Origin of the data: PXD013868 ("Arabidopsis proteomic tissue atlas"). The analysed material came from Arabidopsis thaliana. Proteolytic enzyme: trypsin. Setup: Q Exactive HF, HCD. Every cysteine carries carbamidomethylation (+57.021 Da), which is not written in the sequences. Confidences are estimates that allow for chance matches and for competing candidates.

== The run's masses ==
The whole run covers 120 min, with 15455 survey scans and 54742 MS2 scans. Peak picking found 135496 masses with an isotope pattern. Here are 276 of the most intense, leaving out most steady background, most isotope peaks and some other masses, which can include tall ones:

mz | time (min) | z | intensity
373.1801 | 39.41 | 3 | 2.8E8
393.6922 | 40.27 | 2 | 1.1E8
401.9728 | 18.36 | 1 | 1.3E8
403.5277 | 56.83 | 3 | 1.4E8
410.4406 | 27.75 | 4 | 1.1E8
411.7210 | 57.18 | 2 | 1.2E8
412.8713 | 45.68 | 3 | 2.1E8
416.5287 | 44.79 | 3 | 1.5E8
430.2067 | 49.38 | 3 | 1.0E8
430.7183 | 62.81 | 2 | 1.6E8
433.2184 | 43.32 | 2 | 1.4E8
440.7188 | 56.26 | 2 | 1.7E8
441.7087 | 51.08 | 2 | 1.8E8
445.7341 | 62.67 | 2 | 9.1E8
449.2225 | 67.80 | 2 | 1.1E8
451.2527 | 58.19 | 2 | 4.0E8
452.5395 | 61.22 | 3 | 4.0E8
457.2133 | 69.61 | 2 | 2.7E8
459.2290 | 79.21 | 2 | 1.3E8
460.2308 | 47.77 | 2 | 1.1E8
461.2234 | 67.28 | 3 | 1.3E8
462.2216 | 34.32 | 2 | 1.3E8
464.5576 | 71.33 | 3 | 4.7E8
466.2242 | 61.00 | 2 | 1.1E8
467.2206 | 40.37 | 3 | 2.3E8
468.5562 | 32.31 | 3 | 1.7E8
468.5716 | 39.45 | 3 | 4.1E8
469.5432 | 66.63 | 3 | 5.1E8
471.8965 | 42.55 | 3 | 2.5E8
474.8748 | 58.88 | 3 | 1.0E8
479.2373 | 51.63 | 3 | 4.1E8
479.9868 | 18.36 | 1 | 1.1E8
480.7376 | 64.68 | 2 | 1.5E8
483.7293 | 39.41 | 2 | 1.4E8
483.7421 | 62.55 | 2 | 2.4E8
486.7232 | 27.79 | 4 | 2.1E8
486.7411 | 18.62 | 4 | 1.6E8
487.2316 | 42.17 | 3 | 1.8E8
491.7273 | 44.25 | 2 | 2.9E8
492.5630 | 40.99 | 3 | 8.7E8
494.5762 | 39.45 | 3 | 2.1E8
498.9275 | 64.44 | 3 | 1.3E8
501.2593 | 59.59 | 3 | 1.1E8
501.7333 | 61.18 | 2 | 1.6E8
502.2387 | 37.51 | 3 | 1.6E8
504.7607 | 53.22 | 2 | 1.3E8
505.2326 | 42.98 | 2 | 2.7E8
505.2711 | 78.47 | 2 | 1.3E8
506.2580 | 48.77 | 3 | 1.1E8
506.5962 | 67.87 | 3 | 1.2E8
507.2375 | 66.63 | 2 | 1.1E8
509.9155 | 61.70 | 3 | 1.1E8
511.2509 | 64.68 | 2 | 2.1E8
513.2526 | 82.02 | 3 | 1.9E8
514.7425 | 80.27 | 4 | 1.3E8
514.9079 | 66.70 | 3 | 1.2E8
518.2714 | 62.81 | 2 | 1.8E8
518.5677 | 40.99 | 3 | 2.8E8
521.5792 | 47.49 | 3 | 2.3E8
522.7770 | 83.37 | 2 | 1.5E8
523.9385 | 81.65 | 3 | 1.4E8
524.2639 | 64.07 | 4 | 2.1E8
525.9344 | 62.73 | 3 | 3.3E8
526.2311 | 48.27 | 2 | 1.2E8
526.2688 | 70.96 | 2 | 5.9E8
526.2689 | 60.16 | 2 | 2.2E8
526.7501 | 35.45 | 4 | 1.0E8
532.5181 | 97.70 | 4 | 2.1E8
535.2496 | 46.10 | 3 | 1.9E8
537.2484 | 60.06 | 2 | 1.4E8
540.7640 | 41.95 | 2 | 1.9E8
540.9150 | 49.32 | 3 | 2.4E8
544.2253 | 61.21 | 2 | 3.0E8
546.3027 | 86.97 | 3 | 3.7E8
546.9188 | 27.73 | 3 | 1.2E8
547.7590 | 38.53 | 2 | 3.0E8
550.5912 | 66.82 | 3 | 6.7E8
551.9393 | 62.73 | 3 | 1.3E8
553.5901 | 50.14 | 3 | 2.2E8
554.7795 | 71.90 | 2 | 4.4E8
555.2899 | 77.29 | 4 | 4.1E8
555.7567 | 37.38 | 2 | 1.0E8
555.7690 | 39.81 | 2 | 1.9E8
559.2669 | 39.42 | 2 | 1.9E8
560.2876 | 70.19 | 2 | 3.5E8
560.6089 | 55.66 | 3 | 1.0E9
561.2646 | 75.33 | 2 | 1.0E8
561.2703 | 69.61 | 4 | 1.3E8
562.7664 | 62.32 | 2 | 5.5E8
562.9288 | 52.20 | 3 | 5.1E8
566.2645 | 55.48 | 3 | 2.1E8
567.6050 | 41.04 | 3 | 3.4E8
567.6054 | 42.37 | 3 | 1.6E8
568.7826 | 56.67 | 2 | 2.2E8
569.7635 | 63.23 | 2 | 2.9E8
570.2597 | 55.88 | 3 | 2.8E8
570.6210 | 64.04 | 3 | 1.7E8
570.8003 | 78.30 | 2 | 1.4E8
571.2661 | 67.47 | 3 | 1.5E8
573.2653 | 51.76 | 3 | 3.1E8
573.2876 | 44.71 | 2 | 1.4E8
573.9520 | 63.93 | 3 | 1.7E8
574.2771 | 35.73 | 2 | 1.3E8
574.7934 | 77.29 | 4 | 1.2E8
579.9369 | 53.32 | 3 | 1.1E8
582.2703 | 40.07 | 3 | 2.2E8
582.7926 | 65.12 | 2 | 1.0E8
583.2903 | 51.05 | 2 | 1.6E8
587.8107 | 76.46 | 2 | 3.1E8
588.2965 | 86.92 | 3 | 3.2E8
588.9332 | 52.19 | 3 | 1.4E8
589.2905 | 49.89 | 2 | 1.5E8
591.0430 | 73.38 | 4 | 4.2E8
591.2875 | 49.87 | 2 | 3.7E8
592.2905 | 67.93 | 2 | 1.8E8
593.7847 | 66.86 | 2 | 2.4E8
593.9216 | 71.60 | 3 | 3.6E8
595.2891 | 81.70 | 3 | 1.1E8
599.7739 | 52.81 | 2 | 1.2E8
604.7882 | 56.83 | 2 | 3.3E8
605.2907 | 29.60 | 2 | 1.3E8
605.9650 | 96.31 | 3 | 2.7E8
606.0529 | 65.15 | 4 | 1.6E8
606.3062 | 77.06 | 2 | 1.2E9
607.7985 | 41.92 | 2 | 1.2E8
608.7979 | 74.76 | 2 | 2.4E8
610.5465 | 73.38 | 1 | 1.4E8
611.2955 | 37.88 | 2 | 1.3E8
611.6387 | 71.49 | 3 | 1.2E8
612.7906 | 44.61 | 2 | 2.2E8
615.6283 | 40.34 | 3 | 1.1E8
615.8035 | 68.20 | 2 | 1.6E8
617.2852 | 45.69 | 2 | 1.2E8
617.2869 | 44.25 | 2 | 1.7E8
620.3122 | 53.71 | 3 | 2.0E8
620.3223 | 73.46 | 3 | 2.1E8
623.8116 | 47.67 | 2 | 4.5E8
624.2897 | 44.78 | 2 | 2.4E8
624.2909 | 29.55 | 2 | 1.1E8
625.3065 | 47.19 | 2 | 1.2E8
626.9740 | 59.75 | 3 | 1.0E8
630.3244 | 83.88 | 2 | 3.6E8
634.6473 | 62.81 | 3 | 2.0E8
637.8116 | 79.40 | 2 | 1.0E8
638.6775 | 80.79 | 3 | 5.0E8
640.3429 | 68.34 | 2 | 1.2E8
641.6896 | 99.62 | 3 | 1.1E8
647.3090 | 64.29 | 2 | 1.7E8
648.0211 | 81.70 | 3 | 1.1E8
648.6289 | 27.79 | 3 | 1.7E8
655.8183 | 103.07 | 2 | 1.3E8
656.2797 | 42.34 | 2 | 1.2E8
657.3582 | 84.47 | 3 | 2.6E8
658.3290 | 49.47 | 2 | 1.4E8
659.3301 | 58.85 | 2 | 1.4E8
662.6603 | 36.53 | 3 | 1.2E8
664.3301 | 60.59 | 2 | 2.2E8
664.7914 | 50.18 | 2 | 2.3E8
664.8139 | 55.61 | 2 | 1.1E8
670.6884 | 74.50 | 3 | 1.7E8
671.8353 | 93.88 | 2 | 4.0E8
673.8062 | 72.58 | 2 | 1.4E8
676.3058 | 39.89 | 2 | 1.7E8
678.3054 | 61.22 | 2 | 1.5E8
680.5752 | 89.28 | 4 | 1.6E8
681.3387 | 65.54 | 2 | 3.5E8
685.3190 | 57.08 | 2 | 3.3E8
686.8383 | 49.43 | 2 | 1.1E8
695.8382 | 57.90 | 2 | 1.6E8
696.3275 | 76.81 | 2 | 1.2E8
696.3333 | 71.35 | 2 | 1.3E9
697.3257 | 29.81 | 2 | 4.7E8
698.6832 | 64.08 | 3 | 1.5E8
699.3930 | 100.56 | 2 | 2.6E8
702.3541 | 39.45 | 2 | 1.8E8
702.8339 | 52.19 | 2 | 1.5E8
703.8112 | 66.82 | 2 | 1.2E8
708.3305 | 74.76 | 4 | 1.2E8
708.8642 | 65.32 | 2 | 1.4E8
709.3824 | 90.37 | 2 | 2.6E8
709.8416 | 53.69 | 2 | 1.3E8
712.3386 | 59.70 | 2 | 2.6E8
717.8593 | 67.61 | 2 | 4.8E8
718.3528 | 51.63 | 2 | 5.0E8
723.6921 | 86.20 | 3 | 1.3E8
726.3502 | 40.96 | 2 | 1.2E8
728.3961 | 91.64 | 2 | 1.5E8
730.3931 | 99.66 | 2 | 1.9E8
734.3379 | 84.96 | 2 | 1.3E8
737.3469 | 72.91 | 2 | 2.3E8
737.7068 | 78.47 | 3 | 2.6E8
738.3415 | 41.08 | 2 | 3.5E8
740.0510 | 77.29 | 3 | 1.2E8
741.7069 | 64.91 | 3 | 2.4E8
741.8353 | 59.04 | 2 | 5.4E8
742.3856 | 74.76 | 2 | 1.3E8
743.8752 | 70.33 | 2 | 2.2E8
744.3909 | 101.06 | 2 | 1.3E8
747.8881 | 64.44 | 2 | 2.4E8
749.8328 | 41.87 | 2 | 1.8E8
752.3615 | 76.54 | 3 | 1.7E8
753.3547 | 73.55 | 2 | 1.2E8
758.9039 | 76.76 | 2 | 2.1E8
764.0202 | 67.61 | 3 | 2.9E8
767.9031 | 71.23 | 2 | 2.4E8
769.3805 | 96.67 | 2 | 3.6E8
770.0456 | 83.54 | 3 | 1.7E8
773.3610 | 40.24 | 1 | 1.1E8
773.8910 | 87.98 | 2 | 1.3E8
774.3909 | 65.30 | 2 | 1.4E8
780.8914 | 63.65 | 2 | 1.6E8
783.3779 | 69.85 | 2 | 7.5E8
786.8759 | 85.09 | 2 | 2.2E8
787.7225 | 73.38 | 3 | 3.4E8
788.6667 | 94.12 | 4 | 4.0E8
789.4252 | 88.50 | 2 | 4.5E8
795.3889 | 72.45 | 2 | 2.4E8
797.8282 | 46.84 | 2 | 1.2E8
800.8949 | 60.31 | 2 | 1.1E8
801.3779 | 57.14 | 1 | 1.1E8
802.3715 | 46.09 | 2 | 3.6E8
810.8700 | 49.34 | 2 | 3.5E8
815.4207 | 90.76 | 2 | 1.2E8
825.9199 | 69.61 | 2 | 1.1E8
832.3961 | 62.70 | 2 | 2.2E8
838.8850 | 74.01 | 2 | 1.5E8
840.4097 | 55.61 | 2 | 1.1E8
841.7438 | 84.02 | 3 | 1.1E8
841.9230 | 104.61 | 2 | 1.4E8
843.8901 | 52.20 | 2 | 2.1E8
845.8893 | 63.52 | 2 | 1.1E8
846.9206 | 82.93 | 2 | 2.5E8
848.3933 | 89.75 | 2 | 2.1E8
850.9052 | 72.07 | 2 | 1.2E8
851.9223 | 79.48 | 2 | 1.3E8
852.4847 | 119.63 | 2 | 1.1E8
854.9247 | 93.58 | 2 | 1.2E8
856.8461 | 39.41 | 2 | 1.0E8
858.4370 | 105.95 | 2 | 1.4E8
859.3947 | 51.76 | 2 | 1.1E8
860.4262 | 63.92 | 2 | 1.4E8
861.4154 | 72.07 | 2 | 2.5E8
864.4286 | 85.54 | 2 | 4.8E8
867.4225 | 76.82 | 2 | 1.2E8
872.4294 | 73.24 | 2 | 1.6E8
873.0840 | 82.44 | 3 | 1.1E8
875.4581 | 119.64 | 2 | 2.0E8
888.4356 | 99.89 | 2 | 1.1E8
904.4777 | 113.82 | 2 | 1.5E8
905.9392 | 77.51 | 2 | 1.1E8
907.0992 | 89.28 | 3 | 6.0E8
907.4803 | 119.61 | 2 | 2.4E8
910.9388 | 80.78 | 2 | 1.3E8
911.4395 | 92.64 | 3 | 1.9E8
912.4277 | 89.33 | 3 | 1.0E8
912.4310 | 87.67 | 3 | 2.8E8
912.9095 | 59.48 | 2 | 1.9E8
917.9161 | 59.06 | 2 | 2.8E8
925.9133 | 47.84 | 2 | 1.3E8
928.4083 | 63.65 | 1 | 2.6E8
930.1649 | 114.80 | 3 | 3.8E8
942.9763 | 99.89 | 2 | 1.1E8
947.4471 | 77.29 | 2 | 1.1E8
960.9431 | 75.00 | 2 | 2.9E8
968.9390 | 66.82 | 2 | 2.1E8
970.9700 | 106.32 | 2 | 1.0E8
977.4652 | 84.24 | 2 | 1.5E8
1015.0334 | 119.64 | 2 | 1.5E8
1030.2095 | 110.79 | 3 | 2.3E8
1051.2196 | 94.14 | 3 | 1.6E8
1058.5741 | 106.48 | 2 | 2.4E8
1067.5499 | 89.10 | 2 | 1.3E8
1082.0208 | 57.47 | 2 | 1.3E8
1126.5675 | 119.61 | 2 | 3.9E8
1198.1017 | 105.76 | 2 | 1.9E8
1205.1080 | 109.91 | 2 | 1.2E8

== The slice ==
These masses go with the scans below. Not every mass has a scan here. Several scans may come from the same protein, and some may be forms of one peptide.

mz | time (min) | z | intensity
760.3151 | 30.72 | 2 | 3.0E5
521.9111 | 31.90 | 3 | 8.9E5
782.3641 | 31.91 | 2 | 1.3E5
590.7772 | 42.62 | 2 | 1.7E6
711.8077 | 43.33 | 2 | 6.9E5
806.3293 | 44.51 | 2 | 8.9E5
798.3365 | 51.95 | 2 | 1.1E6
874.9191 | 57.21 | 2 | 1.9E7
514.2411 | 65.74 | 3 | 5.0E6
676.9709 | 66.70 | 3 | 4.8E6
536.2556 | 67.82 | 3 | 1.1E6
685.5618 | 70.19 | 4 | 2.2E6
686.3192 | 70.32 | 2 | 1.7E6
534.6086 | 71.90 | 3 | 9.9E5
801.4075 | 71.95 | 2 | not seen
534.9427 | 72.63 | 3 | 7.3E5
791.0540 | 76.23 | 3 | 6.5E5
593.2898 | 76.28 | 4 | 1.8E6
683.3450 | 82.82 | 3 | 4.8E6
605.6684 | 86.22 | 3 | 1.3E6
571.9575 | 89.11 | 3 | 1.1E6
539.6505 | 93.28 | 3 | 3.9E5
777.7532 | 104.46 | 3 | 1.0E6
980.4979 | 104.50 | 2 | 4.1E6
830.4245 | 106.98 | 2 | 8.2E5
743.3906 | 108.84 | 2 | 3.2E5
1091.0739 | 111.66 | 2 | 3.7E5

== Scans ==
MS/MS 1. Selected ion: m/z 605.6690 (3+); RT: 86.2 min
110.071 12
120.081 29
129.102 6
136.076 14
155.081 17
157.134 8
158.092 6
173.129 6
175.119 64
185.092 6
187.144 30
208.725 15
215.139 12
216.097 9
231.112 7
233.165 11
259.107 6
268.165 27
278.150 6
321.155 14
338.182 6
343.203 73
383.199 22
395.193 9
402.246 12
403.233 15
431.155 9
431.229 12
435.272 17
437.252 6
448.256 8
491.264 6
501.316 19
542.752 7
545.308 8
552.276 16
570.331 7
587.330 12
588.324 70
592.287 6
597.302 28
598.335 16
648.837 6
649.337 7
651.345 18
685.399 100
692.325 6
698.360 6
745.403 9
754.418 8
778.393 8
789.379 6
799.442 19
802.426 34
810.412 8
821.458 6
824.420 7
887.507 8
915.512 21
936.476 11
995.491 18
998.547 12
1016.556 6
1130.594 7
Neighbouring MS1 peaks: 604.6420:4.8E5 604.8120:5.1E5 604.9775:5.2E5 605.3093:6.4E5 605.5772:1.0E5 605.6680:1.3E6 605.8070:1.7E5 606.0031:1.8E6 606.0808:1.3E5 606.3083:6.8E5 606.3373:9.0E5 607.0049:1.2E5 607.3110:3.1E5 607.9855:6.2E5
Proposed sequence: ALIHYFGLTNPSVNLR
ID confidence: 99%
Assignments: 110.071: immonium H | 120.081: immonium F | 136.076: immonium Y | 157.134: a2 | 158.092: y1-NH3 | 175.119: y1 | 185.092: internal PS | 187.144: internal LT-CO | 215.139: internal LT | 216.097: internal TN | 343.203: y6++ | 402.246: y3 | 435.272: b4 | 501.316: y4 | 570.331: y5-H2O | 598.335: b5 | 648.837: b12-H2O++ | 649.337: b12-NH3++ | 685.399: y6 | 745.403: b6 | 799.442: y7 | 802.426: b7 | 915.512: b8 | 998.547: b9-H2O | 1016.556: b9 | 1130.594: b10
Probably co-isolated: QFDGLVDVYR, 2+, precursor 606.31. Ions: 338.182: y2 | 437.252: y3 | 552.276: y4 | 651.345: y5 | 936.476: y8

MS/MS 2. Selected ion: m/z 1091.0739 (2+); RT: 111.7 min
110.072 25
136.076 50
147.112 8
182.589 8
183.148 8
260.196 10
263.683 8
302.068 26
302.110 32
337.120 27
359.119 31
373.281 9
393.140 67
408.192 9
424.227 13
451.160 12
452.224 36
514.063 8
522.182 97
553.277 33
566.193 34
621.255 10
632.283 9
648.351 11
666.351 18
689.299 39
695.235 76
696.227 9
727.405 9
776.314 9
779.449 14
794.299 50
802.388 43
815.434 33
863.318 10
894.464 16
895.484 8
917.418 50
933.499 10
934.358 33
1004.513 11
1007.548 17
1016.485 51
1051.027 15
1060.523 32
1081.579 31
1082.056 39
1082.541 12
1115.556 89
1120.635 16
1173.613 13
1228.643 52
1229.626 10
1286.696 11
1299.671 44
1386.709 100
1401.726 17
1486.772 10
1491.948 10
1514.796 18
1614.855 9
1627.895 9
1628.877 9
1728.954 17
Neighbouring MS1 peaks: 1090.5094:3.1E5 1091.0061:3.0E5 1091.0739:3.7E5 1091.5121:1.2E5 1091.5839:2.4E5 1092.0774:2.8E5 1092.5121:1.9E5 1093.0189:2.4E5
Proposed sequence: SNIHTLLDLLNNSQEDLIK as its M+1 isotope
ID confidence: 90%
Assignments: 110.072: immonium H | 147.112: y1 | 260.196: y2 | 373.281: y3 | 424.227: a4 | 452.224: b4 | 553.277: b5 | 648.351: b6-H2O | 666.351: b6 | 727.405: y6-H2O | 779.449: b7 | 894.464: b8 | 933.499: y16++ | 1007.548: b9 | 1060.523: y9 | 1081.579: p-H2O++ | 1082.056: p-NH3++ | 1120.635: b10 | 1173.613: y10 | 1286.696: y11 | 1401.726: y12 | 1514.796: y13 | 1627.895: y14 | 1728.954: y15

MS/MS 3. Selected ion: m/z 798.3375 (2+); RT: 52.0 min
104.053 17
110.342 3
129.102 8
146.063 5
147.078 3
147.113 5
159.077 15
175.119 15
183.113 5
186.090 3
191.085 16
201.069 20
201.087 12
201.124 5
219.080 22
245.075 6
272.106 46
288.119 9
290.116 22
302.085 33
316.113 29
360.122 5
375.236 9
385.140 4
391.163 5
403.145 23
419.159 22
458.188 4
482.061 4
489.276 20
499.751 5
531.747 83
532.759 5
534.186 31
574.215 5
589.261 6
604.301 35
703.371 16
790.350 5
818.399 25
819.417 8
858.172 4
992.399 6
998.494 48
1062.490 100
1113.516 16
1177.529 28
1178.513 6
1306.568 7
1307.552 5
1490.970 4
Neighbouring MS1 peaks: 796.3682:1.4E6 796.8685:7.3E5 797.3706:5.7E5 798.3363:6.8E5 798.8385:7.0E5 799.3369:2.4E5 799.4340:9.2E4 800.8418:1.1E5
Proposed sequence: MSAEDPM(+15.99)DVDNSLR
ID confidence: 99%
Assignments: 104.053: immonium M | 159.077: internal SA | 175.119: y1 | 183.113: internal SL-H2O | 191.085: a2 | 201.069: b2-H2O | 201.087: internal AE | 201.124: internal SL | 219.080: b2 | 245.075: internal ED | 272.106: b3-H2O | 288.119: internal SAE | 290.116: b3 | 316.113: internal AED | 360.122: internal DPM(+15.99) | 375.236: y3 | 391.163: a4 | 403.145: internal SAED | 419.159: b4 | 489.276: y4 | 499.751: y9-CH4SO++ | 531.747: y9++ | 534.186: b5 | 574.215: internal PM(+15.99)DVD | 589.261: y10++ | 604.301: y5 | 703.371: y6 | 818.399: y7 | 998.494: y9-CH4SO | 1062.490: y9 | 1113.516: y10-CH4SO | 1306.568: y11

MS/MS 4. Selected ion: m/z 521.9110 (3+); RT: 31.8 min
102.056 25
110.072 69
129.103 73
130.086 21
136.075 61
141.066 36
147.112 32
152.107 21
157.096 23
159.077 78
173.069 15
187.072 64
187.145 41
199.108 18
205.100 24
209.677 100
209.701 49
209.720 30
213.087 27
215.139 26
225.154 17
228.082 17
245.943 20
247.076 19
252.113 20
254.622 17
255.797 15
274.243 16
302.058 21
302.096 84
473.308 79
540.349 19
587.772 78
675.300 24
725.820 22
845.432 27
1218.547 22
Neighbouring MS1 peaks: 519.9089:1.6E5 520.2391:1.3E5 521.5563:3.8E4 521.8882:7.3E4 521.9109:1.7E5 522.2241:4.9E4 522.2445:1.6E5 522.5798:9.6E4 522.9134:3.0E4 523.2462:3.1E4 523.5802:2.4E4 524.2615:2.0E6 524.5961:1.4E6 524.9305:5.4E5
Proposed sequence: LTMDEEDEQPTKK
ID confidence: 99%
Assignments: 102.056: immonium E | 129.103: y1-H2O | 130.086: y1-NH3 | 147.112: y1 | 187.145: a2 | 215.139: b2 | 473.308: y4 | 675.300: y11++ | 725.820: y12++ | 845.432: y7 | 1218.547: y10

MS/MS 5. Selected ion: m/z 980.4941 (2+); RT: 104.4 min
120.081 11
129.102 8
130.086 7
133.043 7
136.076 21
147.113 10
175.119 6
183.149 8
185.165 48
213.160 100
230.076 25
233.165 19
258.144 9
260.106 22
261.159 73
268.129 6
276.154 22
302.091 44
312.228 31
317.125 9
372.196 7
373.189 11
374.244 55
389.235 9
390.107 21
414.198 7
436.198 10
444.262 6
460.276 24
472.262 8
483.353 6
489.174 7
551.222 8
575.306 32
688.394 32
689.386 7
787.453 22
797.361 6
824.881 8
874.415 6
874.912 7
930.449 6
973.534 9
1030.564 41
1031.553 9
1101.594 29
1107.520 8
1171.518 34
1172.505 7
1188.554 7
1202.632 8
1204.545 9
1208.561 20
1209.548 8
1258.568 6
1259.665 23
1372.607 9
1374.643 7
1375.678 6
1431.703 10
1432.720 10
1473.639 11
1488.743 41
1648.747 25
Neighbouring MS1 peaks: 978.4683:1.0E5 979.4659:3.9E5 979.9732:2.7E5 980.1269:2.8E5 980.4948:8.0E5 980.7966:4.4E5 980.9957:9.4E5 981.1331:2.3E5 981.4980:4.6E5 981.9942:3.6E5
Proposed sequence: VLVCGGDGTAGWVLDAIEK
ID confidence: 99%
Assignments: 129.102: y1-H2O | 130.086: y1-NH3 | 133.043: immonium C(cam) | 147.113: y1 | 185.165: a2 | 213.160: b2 | 230.076: internal GGD | 258.144: y2-H2O | 260.106: internal VC | 276.154: y2 | 312.228: b3 | 317.125: internal VCG | 373.189: internal LVC | 389.235: y3 | 390.107: internal CGGD | 444.262: a4 | 460.276: y4 | 472.262: b4 | 575.306: y5 | 688.394: y6 | 787.453: y7 | 824.881: y16++ | 874.415: y17++ | 874.912: y17++ isotope | 930.449: b10 | 973.534: y8 | 1030.564: y9 | 1101.594: y10 | 1202.632: y11 | 1259.665: y12 | 1431.703: y14 | 1488.743: y15 | 1648.747: y16

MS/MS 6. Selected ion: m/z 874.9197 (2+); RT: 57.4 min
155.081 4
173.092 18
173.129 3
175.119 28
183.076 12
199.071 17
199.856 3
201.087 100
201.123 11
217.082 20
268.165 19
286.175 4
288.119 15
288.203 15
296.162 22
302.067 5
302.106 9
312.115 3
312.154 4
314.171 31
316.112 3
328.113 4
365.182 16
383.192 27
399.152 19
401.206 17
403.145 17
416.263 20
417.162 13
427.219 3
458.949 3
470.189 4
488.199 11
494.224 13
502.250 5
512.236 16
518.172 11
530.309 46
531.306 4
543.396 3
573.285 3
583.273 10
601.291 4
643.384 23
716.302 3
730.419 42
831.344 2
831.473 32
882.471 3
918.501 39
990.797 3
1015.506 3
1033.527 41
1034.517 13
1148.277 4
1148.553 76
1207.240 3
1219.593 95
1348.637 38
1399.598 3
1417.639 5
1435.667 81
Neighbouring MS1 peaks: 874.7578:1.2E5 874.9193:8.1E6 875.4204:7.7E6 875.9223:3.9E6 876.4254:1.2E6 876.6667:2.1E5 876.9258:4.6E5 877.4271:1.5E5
Proposed sequence: EAISEADDSTSLNQIR
ID confidence: 99%
Assignments: 173.092: a2 | 173.129: internal IS-CO | 175.119: y1 | 183.076: b2-H2O | 199.071: internal SE-H2O | 201.087: b2 | 201.123: internal IS | 217.082: internal SE | 286.175: a3 | 288.119: internal SEA | 288.203: y2 | 296.162: b3-H2O | 314.171: b3 | 316.112: internal EAD | 383.192: b4-H2O | 401.206: b4 | 403.145: internal SEAD | 416.263: y3 | 512.236: b5-H2O | 530.309: y4 | 573.285: a6 | 583.273: b6-H2O | 601.291: b6 | 643.384: y5 | 716.302: b7 | 730.419: y6 | 831.344: b8 | 831.473: y7 | 918.501: y8 | 1015.506: y9-H2O | 1033.527: y9 | 1148.553: y10 | 1219.593: y11 | 1348.637: y12 | 1417.639: y13-H2O | 1435.667: y13

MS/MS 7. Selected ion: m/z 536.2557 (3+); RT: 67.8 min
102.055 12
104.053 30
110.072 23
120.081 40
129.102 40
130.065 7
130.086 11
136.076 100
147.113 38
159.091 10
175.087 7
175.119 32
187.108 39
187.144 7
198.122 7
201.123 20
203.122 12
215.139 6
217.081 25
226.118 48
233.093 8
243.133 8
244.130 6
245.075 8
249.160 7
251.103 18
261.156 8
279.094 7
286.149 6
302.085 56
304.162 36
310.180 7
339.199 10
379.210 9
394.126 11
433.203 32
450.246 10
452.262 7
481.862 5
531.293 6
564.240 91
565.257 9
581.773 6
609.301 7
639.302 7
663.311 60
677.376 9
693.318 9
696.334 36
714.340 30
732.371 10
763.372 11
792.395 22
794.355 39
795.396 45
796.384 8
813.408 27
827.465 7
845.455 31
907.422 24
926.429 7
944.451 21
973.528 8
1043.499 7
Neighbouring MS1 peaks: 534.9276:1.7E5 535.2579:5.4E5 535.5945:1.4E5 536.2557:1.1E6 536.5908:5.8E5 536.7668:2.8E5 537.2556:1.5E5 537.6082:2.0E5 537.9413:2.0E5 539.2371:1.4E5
Proposed sequence: EALRDEVMVMEER
ID confidence: 99%
Assignments: 102.055: a1 | 104.053: immonium M | 175.119: y1 | 217.081: internal DE-CO | 245.075: internal DE | 286.149: y2-H2O | 304.162: y2 | 433.203: y3 | 452.262: b4-H2O | 564.240: y4 | 663.311: y5 | 696.334: b6-H2O | 714.340: b6 | 794.355: y6 | 795.396: b7-H2O | 796.384: b7-NH3 | 813.408: b7 | 926.429: b8-H2O | 944.451: b8

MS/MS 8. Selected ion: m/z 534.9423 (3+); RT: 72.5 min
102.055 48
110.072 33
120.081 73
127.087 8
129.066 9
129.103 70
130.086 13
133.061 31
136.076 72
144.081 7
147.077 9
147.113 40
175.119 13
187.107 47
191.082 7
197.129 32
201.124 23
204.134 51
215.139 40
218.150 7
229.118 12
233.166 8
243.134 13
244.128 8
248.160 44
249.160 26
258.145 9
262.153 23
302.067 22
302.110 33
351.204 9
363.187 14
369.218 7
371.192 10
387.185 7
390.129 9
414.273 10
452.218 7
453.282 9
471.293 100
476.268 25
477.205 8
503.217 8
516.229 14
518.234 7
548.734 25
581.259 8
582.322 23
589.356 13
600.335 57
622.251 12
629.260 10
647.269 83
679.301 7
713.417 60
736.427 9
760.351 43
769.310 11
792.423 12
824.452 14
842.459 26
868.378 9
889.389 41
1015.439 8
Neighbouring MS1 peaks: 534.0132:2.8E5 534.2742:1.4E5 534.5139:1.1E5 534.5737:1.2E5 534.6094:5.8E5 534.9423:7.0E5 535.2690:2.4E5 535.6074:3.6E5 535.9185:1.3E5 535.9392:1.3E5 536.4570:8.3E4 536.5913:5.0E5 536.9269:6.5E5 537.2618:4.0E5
Proposed sequence: KEEEMIELEGPLGK as its M+1 isotope
ID confidence: 99%
Assignments: 102.055: immonium E | 129.103: y1-H2O | 130.086: y1-NH3 | 147.113: y1 | 187.107: y2-NH3 | 204.134: y2 | 215.139: internal IE-CO | 243.134: internal IE | 258.145: b2 | 387.185: b3 | 390.129: internal EEM | 414.273: y4 | 471.293: y5 | 503.217: internal EEMI | 516.229: b4 | 582.322: y6-H2O | 600.335: y6 | 629.260: b5-H2O | 647.269: b5 | 713.417: y7 | 760.351: b6 | 824.452: y8-H2O | 842.459: y8 | 889.389: b7

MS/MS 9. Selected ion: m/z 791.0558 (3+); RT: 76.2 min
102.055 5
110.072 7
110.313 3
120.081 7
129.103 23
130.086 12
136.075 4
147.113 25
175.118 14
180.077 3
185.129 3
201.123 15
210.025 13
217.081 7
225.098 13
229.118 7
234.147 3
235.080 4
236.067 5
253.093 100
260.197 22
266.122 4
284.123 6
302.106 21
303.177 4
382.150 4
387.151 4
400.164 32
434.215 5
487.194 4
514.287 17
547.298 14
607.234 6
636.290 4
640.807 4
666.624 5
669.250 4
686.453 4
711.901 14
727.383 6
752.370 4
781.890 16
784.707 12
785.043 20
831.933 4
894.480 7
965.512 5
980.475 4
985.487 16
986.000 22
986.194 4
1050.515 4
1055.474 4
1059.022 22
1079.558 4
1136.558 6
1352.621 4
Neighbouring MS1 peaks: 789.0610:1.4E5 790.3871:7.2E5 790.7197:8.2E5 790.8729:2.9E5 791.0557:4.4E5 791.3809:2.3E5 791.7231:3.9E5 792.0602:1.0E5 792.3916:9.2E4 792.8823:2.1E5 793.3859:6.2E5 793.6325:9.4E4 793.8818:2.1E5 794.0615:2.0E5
Proposed sequence: DHFSNSSGDHQVKEDLEALIK as its M+2 isotope
ID confidence: 90%
Assignments: 102.055: immonium E | 110.072: immonium H | 120.081: immonium F | 129.103: y1-H2O | 130.086: y1-NH3 | 147.113: y1 | 185.129: internal AL | 201.123: internal DL-CO | 225.098: a2 | 229.118: internal DL | 235.080: b2-H2O | 253.093: b2 | 260.197: y2 | 382.150: b3-H2O | 400.164: b3 | 487.194: b4 | 686.453: y6 | 711.901: y12++ | 784.707: p-NH3+++ | 785.043: p-NH3+++ isotope | 985.487: y18++ | 1050.515: y19-NH3++ | 1055.474: b19++ | 1059.022: y19++

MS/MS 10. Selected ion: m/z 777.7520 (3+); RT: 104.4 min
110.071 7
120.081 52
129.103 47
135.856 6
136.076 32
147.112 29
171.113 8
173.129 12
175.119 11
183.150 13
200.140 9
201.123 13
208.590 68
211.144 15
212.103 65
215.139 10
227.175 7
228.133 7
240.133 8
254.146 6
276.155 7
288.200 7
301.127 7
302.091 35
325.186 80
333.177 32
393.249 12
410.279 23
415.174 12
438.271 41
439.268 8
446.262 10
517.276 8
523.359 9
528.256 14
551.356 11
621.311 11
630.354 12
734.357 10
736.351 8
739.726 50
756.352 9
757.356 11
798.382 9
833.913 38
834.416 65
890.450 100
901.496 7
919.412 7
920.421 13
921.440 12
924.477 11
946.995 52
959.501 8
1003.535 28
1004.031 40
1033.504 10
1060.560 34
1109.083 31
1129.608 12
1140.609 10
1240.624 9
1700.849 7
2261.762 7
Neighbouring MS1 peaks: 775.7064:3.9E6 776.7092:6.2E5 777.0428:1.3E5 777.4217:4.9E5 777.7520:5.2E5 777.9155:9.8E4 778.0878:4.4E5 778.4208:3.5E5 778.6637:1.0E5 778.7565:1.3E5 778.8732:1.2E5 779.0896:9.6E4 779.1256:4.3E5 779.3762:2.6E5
Proposed sequence: IPNLILAEYMNRDEVLLGEK as its M+1 isotope
ID confidence: 99%
Assignments: 129.103: y1-H2O | 136.076: immonium Y | 147.112: y1 | 171.113: internal LG | 183.150: a2 | 200.140: internal NL-CO | 211.144: b2 | 212.103: internal PN | 227.175: internal LI | 228.133: internal NL | 276.155: y2 | 325.186: b3 | 333.177: y3 | 410.279: a4 | 438.271: b4 | 446.262: y4 | 523.359: a5 | 551.356: b5 | 739.726: y19+++ | 798.382: y13++ | 833.913: y14++ | 834.416: y14++ isotope | 890.450: y15++ | 946.995: y16++ | 1003.535: y17++ | 1004.031: y17++ isotope | 1060.560: y18++ | 1109.083: y19++ | 1140.609: b10-H2O

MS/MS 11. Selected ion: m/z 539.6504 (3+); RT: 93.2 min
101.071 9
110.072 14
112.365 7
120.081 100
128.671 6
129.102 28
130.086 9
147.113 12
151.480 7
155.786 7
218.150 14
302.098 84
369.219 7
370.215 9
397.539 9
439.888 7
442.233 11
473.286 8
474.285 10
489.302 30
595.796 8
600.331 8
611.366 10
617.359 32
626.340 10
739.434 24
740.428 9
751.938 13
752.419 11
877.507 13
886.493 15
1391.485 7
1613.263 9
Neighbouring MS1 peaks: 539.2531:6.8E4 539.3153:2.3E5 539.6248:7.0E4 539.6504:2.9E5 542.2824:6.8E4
Proposed sequence: LPRPFQFLQGTIAK as its M+1 isotope
ID confidence: 99%
Assignments: 101.071: immonium Q | 120.081: immonium F | 129.102: y1-H2O | 130.086: y1-NH3 | 147.113: y1 | 218.150: y2 | 370.215: b6++ | 489.302: y5 | 600.331: y6-NH3 | 611.366: b5 | 617.359: y6 | 626.340: internal PRPFQ | 877.507: y8 | 886.493: b7

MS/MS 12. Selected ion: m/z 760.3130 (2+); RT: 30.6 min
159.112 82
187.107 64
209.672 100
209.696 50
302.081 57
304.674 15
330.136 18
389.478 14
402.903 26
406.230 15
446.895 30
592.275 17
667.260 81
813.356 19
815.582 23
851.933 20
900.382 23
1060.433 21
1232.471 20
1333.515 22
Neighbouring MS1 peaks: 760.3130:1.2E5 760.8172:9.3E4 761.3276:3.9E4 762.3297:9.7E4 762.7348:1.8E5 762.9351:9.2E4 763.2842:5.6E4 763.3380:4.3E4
Proposed sequence: SVTGDCSYDETSAK
ID confidence: 90%
Assignments: 159.112: a2 | 187.107: b2 | 406.230: y4 | 667.260: y12++ | 813.356: y7 | 900.382: y8 | 1060.433: y9 | 1232.471: y11 | 1333.515: y12

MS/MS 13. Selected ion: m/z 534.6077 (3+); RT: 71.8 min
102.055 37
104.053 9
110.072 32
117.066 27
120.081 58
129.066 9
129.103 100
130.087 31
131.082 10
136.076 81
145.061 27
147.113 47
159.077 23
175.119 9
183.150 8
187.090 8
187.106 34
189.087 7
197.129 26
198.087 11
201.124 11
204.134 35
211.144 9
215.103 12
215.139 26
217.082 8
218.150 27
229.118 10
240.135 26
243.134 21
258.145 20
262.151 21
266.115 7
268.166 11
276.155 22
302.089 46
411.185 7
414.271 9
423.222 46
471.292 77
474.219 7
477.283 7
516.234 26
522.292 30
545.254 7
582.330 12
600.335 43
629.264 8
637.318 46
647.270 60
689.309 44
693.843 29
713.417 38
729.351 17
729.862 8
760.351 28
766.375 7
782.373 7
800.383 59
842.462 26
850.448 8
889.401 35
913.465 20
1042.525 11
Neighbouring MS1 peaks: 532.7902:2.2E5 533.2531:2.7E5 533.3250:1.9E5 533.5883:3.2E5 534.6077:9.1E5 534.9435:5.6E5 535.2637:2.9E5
Proposed sequence: KEEEMIELEGPLGK
ID confidence: 99%
Assignments: 102.055: immonium E | 104.053: immonium M | 129.103: y1-H2O | 130.087: y1-NH3 | 147.113: y1 | 187.106: y2-NH3 | 204.134: y2 | 240.135: b2-H2O | 258.145: b2 | 268.166: internal GPL | 414.271: y4 | 471.292: y5 | 516.234: b4 | 582.330: y6-H2O | 600.335: y6 | 629.264: b5-H2O | 647.270: b5 | 713.417: y7 | 760.351: b6 | 842.462: y8 | 889.401: b7
Probably co-isolated: GSASEKEIYDVFEK, 3+, precursor 534.59. Ions: 145.061: b2 | 276.155: y2 | 423.222: y3 | 522.292: y4 | 637.318: y5 | 689.309: b7 | 800.383: y6 | 913.465: y7

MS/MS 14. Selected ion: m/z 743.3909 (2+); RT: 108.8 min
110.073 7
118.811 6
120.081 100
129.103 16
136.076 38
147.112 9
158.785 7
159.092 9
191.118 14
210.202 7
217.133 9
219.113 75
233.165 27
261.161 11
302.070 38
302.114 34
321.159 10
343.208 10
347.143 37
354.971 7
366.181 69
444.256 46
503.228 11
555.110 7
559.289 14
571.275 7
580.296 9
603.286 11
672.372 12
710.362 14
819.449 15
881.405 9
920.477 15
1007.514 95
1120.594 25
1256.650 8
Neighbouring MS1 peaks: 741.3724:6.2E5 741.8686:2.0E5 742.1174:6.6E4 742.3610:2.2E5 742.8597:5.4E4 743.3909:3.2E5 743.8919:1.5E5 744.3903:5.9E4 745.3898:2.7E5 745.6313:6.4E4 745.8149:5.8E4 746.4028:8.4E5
Proposed sequence: FAFISTFLDTPAR
ID confidence: 99%
Assignments: 120.081: immonium F | 191.118: a2 | 219.113: b2 | 233.165: internal FI-CO | 261.161: internal FI | 343.208: y3 | 366.181: b3 | 444.256: y4 | 559.289: y5 | 672.372: y6 | 819.449: y7 | 920.477: y8 | 1007.514: y9 | 1120.594: y10

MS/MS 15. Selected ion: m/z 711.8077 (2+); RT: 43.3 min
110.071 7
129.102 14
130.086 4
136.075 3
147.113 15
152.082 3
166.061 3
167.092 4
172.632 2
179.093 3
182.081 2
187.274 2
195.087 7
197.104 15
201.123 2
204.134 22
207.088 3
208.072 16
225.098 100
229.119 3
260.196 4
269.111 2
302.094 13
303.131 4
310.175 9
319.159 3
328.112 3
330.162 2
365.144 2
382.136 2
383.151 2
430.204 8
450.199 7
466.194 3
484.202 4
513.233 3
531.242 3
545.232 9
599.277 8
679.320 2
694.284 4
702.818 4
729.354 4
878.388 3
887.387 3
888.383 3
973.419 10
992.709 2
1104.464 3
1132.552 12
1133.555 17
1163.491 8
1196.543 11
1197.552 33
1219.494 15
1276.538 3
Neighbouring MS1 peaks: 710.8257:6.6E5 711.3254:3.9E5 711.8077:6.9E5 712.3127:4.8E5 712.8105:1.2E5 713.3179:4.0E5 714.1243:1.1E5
Proposed sequence: RSADDAIEDMDGK
ID confidence: 90%
Assignments: 129.102: y1-H2O | 130.086: y1-NH3 | 147.113: y1 | 204.134: y2 | 319.159: y3 | 430.204: b4 | 450.199: y4 | 545.232: b5 | 694.284: y6 | 702.818: p-H2O++ | 729.354: b7 | 878.388: y8 | 973.419: b9 | 1104.464: b10 | 1219.494: b11

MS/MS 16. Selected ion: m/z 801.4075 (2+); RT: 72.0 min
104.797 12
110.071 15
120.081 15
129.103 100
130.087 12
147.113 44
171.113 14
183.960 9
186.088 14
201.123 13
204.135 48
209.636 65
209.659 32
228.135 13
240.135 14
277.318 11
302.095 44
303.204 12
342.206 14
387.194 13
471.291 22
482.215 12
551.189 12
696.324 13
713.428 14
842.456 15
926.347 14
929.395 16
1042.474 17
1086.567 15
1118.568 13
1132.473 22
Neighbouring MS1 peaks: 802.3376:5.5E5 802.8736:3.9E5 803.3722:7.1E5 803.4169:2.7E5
The same neutral mass as scan 13, in a different charge state and at about the same time. Shared peaks include scan 13's y1, y2, y5, y7 and y8.
Proposed sequence: KEEEMIELEGPLGK
ID confidence: 99%
Assignments: 129.103: y1-H2O | 130.087: y1-NH3 | 147.113: y1 | 204.135: y2 | 240.135: b2-H2O | 387.194: b3 | 471.291: y5 | 713.428: y7 | 842.456: y8 | 1086.567: y10

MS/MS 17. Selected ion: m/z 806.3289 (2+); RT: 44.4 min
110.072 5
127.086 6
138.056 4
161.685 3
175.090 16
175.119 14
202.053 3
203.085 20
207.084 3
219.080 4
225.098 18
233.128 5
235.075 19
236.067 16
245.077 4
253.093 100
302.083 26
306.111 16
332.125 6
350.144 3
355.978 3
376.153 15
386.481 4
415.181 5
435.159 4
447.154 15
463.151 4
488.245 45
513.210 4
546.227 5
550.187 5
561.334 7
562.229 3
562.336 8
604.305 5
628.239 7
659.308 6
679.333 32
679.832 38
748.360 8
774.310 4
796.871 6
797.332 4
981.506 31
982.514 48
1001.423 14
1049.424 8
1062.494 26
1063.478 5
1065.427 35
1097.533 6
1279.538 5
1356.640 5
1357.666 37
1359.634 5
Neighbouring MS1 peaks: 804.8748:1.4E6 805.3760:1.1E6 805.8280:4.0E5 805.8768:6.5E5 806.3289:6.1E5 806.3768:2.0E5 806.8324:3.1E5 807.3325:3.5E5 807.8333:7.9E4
Proposed sequence: AMEDVGSDM(+15.99)GNPSER as its M+1 isotope
ID confidence: 75%
Assignments: 175.090: a2 | 175.119: y1 | 203.085: b2 | 332.125: b3 | 447.154: b4 | 488.245: y4 | 546.227: b5 | 659.308: y6 | 1001.423: y10-CH4SO | 1065.427: y10
Probably co-isolated: DHPYDPAHDSVLSR, 2+, precursor 804.87. Ions: 253.093: b2 | 350.144: b3 | 513.210: b4 | 561.334: y5 | 628.239: b5 | 981.506: y9

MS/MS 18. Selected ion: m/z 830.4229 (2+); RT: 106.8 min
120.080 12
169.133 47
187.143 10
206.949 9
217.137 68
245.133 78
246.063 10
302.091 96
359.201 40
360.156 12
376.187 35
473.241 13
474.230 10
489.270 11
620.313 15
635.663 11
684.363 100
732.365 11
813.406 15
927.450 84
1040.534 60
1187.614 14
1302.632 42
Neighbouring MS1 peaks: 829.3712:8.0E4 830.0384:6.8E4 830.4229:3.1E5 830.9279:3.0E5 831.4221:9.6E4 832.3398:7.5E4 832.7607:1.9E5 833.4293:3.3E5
Proposed sequence: LMLDFLNEPLDSPR
ID confidence: 99%
Assignments: 120.080: immonium F | 217.137: a2 | 245.133: b2 | 359.201: y3 | 360.156: internal MLD | 376.187: internal LDF | 473.241: b4 | 474.230: y4 | 489.270: internal LDFL | 620.313: b5 | 684.363: y6 | 813.406: y7 | 927.450: y8 | 1040.534: y9 | 1187.614: y10 | 1302.632: y11

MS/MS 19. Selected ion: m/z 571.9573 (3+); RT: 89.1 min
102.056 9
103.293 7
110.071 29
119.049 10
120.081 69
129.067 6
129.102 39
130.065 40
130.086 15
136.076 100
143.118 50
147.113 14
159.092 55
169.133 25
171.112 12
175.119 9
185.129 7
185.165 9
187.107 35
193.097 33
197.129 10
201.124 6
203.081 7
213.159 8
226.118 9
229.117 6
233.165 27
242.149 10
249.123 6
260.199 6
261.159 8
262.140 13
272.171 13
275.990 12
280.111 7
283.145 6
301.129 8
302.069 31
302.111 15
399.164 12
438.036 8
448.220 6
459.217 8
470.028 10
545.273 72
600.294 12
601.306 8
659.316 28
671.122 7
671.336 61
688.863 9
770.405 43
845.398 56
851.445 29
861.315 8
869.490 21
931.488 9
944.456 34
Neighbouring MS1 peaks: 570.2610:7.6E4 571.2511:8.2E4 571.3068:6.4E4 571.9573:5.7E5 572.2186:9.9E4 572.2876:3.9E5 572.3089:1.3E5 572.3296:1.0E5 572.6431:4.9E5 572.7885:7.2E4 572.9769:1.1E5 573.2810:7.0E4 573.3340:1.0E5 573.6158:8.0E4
Proposed sequence: KDGLADAVVWNPWDK
ID confidence: 99%
Assignments: 129.102: y1-H2O | 130.086: y1-NH3 | 147.113: y1 | 159.092: immonium W | 226.118: b2-H2O | 242.149: internal GLA | 262.140: y2 | 399.164: internal PWD | 448.220: y3 | 545.273: y4 | 600.294: b6 | 659.316: y5 | 671.336: b7 | 770.405: b8 | 845.398: y6 | 944.456: y7

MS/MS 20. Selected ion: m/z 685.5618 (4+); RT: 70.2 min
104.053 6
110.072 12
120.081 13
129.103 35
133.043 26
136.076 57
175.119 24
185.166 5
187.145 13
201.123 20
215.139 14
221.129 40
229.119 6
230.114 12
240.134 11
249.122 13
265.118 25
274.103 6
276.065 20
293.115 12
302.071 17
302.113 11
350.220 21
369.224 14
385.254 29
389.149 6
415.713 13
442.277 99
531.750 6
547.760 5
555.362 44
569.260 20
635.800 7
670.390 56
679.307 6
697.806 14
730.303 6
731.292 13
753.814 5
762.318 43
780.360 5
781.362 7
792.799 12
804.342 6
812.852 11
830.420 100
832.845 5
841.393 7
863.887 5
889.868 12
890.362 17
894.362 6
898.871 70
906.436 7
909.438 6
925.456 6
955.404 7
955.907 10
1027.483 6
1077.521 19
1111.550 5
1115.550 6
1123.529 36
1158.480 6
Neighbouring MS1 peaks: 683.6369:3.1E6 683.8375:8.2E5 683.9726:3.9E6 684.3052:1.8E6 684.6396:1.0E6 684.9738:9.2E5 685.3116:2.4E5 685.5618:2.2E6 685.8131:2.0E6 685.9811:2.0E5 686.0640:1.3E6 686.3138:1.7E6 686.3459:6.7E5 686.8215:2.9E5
Proposed sequence: LVHVDCHSNMSNETGDICDLGPLR
ID confidence: 99%
Assignments: 104.053: immonium M | 110.072: immonium H | 133.043: immonium C(cam) | 175.119: y1 | 185.166: a2 | 201.123: internal DI-CO | 229.119: internal DI | 274.103: internal TGD | 276.065: internal DC | 350.220: b3 | 385.254: y3 | 389.149: internal DIC | 415.713: y7++ | 442.277: y4 | 531.750: b9++ | 555.362: y5 | 670.390: y6 | 697.806: b12++ | 753.814: b13-NH3++ | 762.318: b13++ | 804.342: b14-NH3++ | 812.852: b14++ | 830.420: y7 | 832.845: b15-NH3++ | 889.868: b16-H2O++ | 890.362: b16-NH3++ | 898.871: b16++ | 955.404: b17++ | 955.907: b17++ isotope | 1115.550: y10

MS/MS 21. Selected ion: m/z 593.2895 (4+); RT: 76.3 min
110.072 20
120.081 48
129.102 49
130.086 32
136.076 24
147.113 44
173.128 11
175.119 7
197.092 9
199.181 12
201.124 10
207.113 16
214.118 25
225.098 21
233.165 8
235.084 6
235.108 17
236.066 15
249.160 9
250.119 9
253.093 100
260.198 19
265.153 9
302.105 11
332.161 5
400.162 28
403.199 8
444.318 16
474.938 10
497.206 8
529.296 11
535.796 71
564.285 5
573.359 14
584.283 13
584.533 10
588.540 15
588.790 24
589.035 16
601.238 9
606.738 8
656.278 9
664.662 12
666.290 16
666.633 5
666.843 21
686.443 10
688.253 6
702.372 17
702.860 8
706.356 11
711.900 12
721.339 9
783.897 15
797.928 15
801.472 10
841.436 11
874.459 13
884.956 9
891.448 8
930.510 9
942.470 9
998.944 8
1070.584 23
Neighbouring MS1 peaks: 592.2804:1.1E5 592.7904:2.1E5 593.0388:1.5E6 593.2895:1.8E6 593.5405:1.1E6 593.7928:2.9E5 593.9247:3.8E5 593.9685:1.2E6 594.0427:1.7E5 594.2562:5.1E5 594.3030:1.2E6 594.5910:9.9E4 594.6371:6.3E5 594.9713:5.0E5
Proposed sequence: DHFSNSSGDHQVKEDLEALIK as its M+1 isotope
ID confidence: 99%
Assignments: 110.072: immonium H | 120.081: immonium F | 129.102: y1-H2O | 130.086: y1-NH3 | 147.113: y1 | 207.113: internal FS-CO | 225.098: a2 | 235.084: b2-H2O | 235.108: internal FS | 253.093: b2 | 260.198: y2 | 400.162: b3 | 444.318: y4 | 474.938: y12+++ | 564.285: y20++++ | 573.359: y5 | 588.540: p-H2O++++ | 588.790: p-NH3++++ | 601.238: b5 | 606.738: b11++ | 656.278: b12++ | 666.290: b18+++ | 686.443: y6 | 706.356: y19+++ | 711.900: y12++ | 797.928: y14++ | 801.472: y7 | 841.436: y15++ | 884.956: y16++ | 930.510: y8 | 998.944: b18++

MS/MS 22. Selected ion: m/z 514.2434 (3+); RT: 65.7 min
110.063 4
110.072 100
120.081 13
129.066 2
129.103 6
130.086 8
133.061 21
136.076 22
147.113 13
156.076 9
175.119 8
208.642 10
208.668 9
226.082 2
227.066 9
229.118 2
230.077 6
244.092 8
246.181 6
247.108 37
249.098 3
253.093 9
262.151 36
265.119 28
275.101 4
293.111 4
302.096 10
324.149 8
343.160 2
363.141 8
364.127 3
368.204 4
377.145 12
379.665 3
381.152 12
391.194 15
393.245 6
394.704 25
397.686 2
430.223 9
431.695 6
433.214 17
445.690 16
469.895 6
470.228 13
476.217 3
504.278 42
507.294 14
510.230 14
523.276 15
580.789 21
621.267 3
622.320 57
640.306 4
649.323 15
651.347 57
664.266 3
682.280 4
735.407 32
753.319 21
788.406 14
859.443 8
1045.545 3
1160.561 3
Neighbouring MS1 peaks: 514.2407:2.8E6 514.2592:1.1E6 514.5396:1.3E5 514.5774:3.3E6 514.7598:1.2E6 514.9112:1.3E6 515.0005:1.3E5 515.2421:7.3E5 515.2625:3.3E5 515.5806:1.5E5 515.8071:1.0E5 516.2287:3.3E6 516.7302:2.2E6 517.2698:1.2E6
Proposed sequence: DQHN(+0.98)SVAHFLESR
ID confidence: 99%
Assignments: 110.072: immonium H | 120.081: immonium F | 175.119: y1 | 226.082: b2-H2O | 227.066: b2-NH3 | 244.092: b2 | 253.093: internal HN(+0.98) | 262.151: y2 | 363.141: b3-H2O | 364.127: b3-NH3 | 381.152: b3 | 391.194: y3 | 394.704: y6++ | 430.223: y7++ | 433.214: y11+++ | 445.690: b8++ | 504.278: y4 | 523.276: y9++ | 580.789: y10++ | 649.323: y11++ | 651.347: y5 | 664.266: b6-H2O | 682.280: b6 | 753.319: b7 | 788.406: y6 | 859.443: y7 | 1045.545: y9 | 1160.561: y10

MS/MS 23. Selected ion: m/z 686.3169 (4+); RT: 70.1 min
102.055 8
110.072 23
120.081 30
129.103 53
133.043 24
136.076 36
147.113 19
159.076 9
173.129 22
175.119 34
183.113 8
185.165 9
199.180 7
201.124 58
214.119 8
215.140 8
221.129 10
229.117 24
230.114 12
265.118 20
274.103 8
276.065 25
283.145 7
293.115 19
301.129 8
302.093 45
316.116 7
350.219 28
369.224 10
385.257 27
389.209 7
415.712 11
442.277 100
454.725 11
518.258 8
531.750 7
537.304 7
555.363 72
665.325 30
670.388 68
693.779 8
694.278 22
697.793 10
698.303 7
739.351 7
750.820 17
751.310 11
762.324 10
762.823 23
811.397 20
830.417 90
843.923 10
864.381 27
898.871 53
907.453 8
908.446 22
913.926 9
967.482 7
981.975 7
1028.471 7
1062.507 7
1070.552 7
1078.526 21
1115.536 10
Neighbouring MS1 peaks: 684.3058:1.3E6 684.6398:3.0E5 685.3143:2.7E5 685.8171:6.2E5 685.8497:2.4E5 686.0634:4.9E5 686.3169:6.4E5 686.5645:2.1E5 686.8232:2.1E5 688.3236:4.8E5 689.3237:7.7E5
Proposed sequence: LVHVDCHSNMSNETGDICDLGPLR as its M+3 isotope
ID confidence: 99%
Assignments: 102.055: immonium E | 110.072: immonium H | 133.043: immonium C(cam) | 159.076: internal TG | 175.119: y1 | 185.165: a2 | 201.124: internal DI-CO | 229.117: internal DI | 274.103: internal TGD | 276.065: internal DC | 350.219: b3 | 385.257: y3 | 415.712: y7++ | 442.277: y4 | 531.750: b9++ | 555.363: y5 | 670.388: y6 | 697.793: b12++ | 762.324: b13++ | 762.823: b13++ isotope | 830.417: y7 | 898.871: b16++

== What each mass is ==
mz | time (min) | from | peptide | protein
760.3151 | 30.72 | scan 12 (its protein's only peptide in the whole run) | SVTGDCSYDETSAK | FC1 (rests on one peptide)
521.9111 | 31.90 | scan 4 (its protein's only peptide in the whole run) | LTMDEEDEQPTKK | non-specific serine/threonine protein kinase (A0A7G2EDA2) (rests on one peptide)
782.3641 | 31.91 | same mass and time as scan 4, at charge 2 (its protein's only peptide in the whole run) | LTMDEEDEQPTKK | non-specific serine/threonine protein kinase (A0A7G2EDA2) (rests on one peptide)
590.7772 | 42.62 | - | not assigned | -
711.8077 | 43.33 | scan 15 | RSADDAIEDMDGK | RRM domain-containing protein (A0A654G2T6)
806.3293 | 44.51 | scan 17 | AMEDVGSDM(+15.99)GNPSER as its M+1 isotope (uncertain) | CYP19-3, if the peptide is right
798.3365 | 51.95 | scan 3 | MSAEDPM(+15.99)DVDNSLR | MCM4
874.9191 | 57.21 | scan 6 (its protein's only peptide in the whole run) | EAISEADDSTSLNQIR | HSCB (rests on one peptide)
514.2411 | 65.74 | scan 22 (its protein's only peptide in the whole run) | DQHN(+0.98)SVAHFLESR | At1g52360 (rests on one peptide)
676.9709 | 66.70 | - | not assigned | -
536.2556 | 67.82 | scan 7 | EALRDEVMVMEER | RRM domain-containing protein (A0A654G2T6)
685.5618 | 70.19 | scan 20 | LVHVDCHSNMSNETGDICDLGPLR | DGK1
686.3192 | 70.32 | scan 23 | LVHVDCHSNMSNETGDICDLGPLR as its M+3 isotope | DGK1
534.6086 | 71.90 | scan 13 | KEEEMIELEGPLGK | APC8
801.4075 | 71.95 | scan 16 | KEEEMIELEGPLGK | APC8
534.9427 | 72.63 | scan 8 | KEEEMIELEGPLGK as its M+1 isotope | APC8
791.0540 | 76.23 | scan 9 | DHFSNSSGDHQVKEDLEALIK as its M+2 isotope | RRM domain-containing protein (A0A654G2T6)
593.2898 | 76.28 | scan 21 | DHFSNSSGDHQVKEDLEALIK as its M+1 isotope | RRM domain-containing protein (A0A654G2T6)
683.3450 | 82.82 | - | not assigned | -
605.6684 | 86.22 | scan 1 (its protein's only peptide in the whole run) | ALIHYFGLTNPSVNLR | Translation factor GUF1 homolog, mitochondrial (A0A178U9P2) (rests on one peptide)
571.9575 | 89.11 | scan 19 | KDGLADAVVWNPWDK | glucose-6-phosphate 1-epimerase (A0A178UC08)
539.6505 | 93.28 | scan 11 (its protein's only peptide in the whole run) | LPRPFQFLQGTIAK as its M+1 isotope | FC1 (rests on one peptide)
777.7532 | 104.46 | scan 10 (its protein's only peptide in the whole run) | IPNLILAEYMNRDEVLLGEK as its M+1 isotope | At4g02820 (rests on one peptide)
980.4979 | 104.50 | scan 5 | VLVCGGDGTAGWVLDAIEK | DGK1
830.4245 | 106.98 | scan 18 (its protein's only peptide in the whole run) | LMLDFLNEPLDSPR | MDH9.6 (rests on one peptide)
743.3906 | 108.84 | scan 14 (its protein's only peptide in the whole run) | FAFISTFLDTPAR | PCMP-H63 (rests on one peptide)
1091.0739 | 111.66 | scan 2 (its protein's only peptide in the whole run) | SNIHTLLDLLNNSQEDLIK as its M+1 isotope | rpoA (rests on one peptide)

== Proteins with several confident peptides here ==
- Scans 5, 20 and 23: 2 peptides of Diacylglycerol kinase 1 (DGK1, Q39017). These scans cover residues 195-218 and 415-433 of its 728 residues.
- Scans 7, 9, 15 and 21: 3 peptides of RRM domain-containing protein (At5g19960, A0A654G2T6). These scans cover residues 58-70, 218-238 and 241-253 of its 337 residues.
- Scans 11 and 12: 2 peptides of Ferrochelatase-1, chloroplastic/mitochondrial (FC1, P42043). These scans cover residues 66-79 and 122-135 of its 466 residues.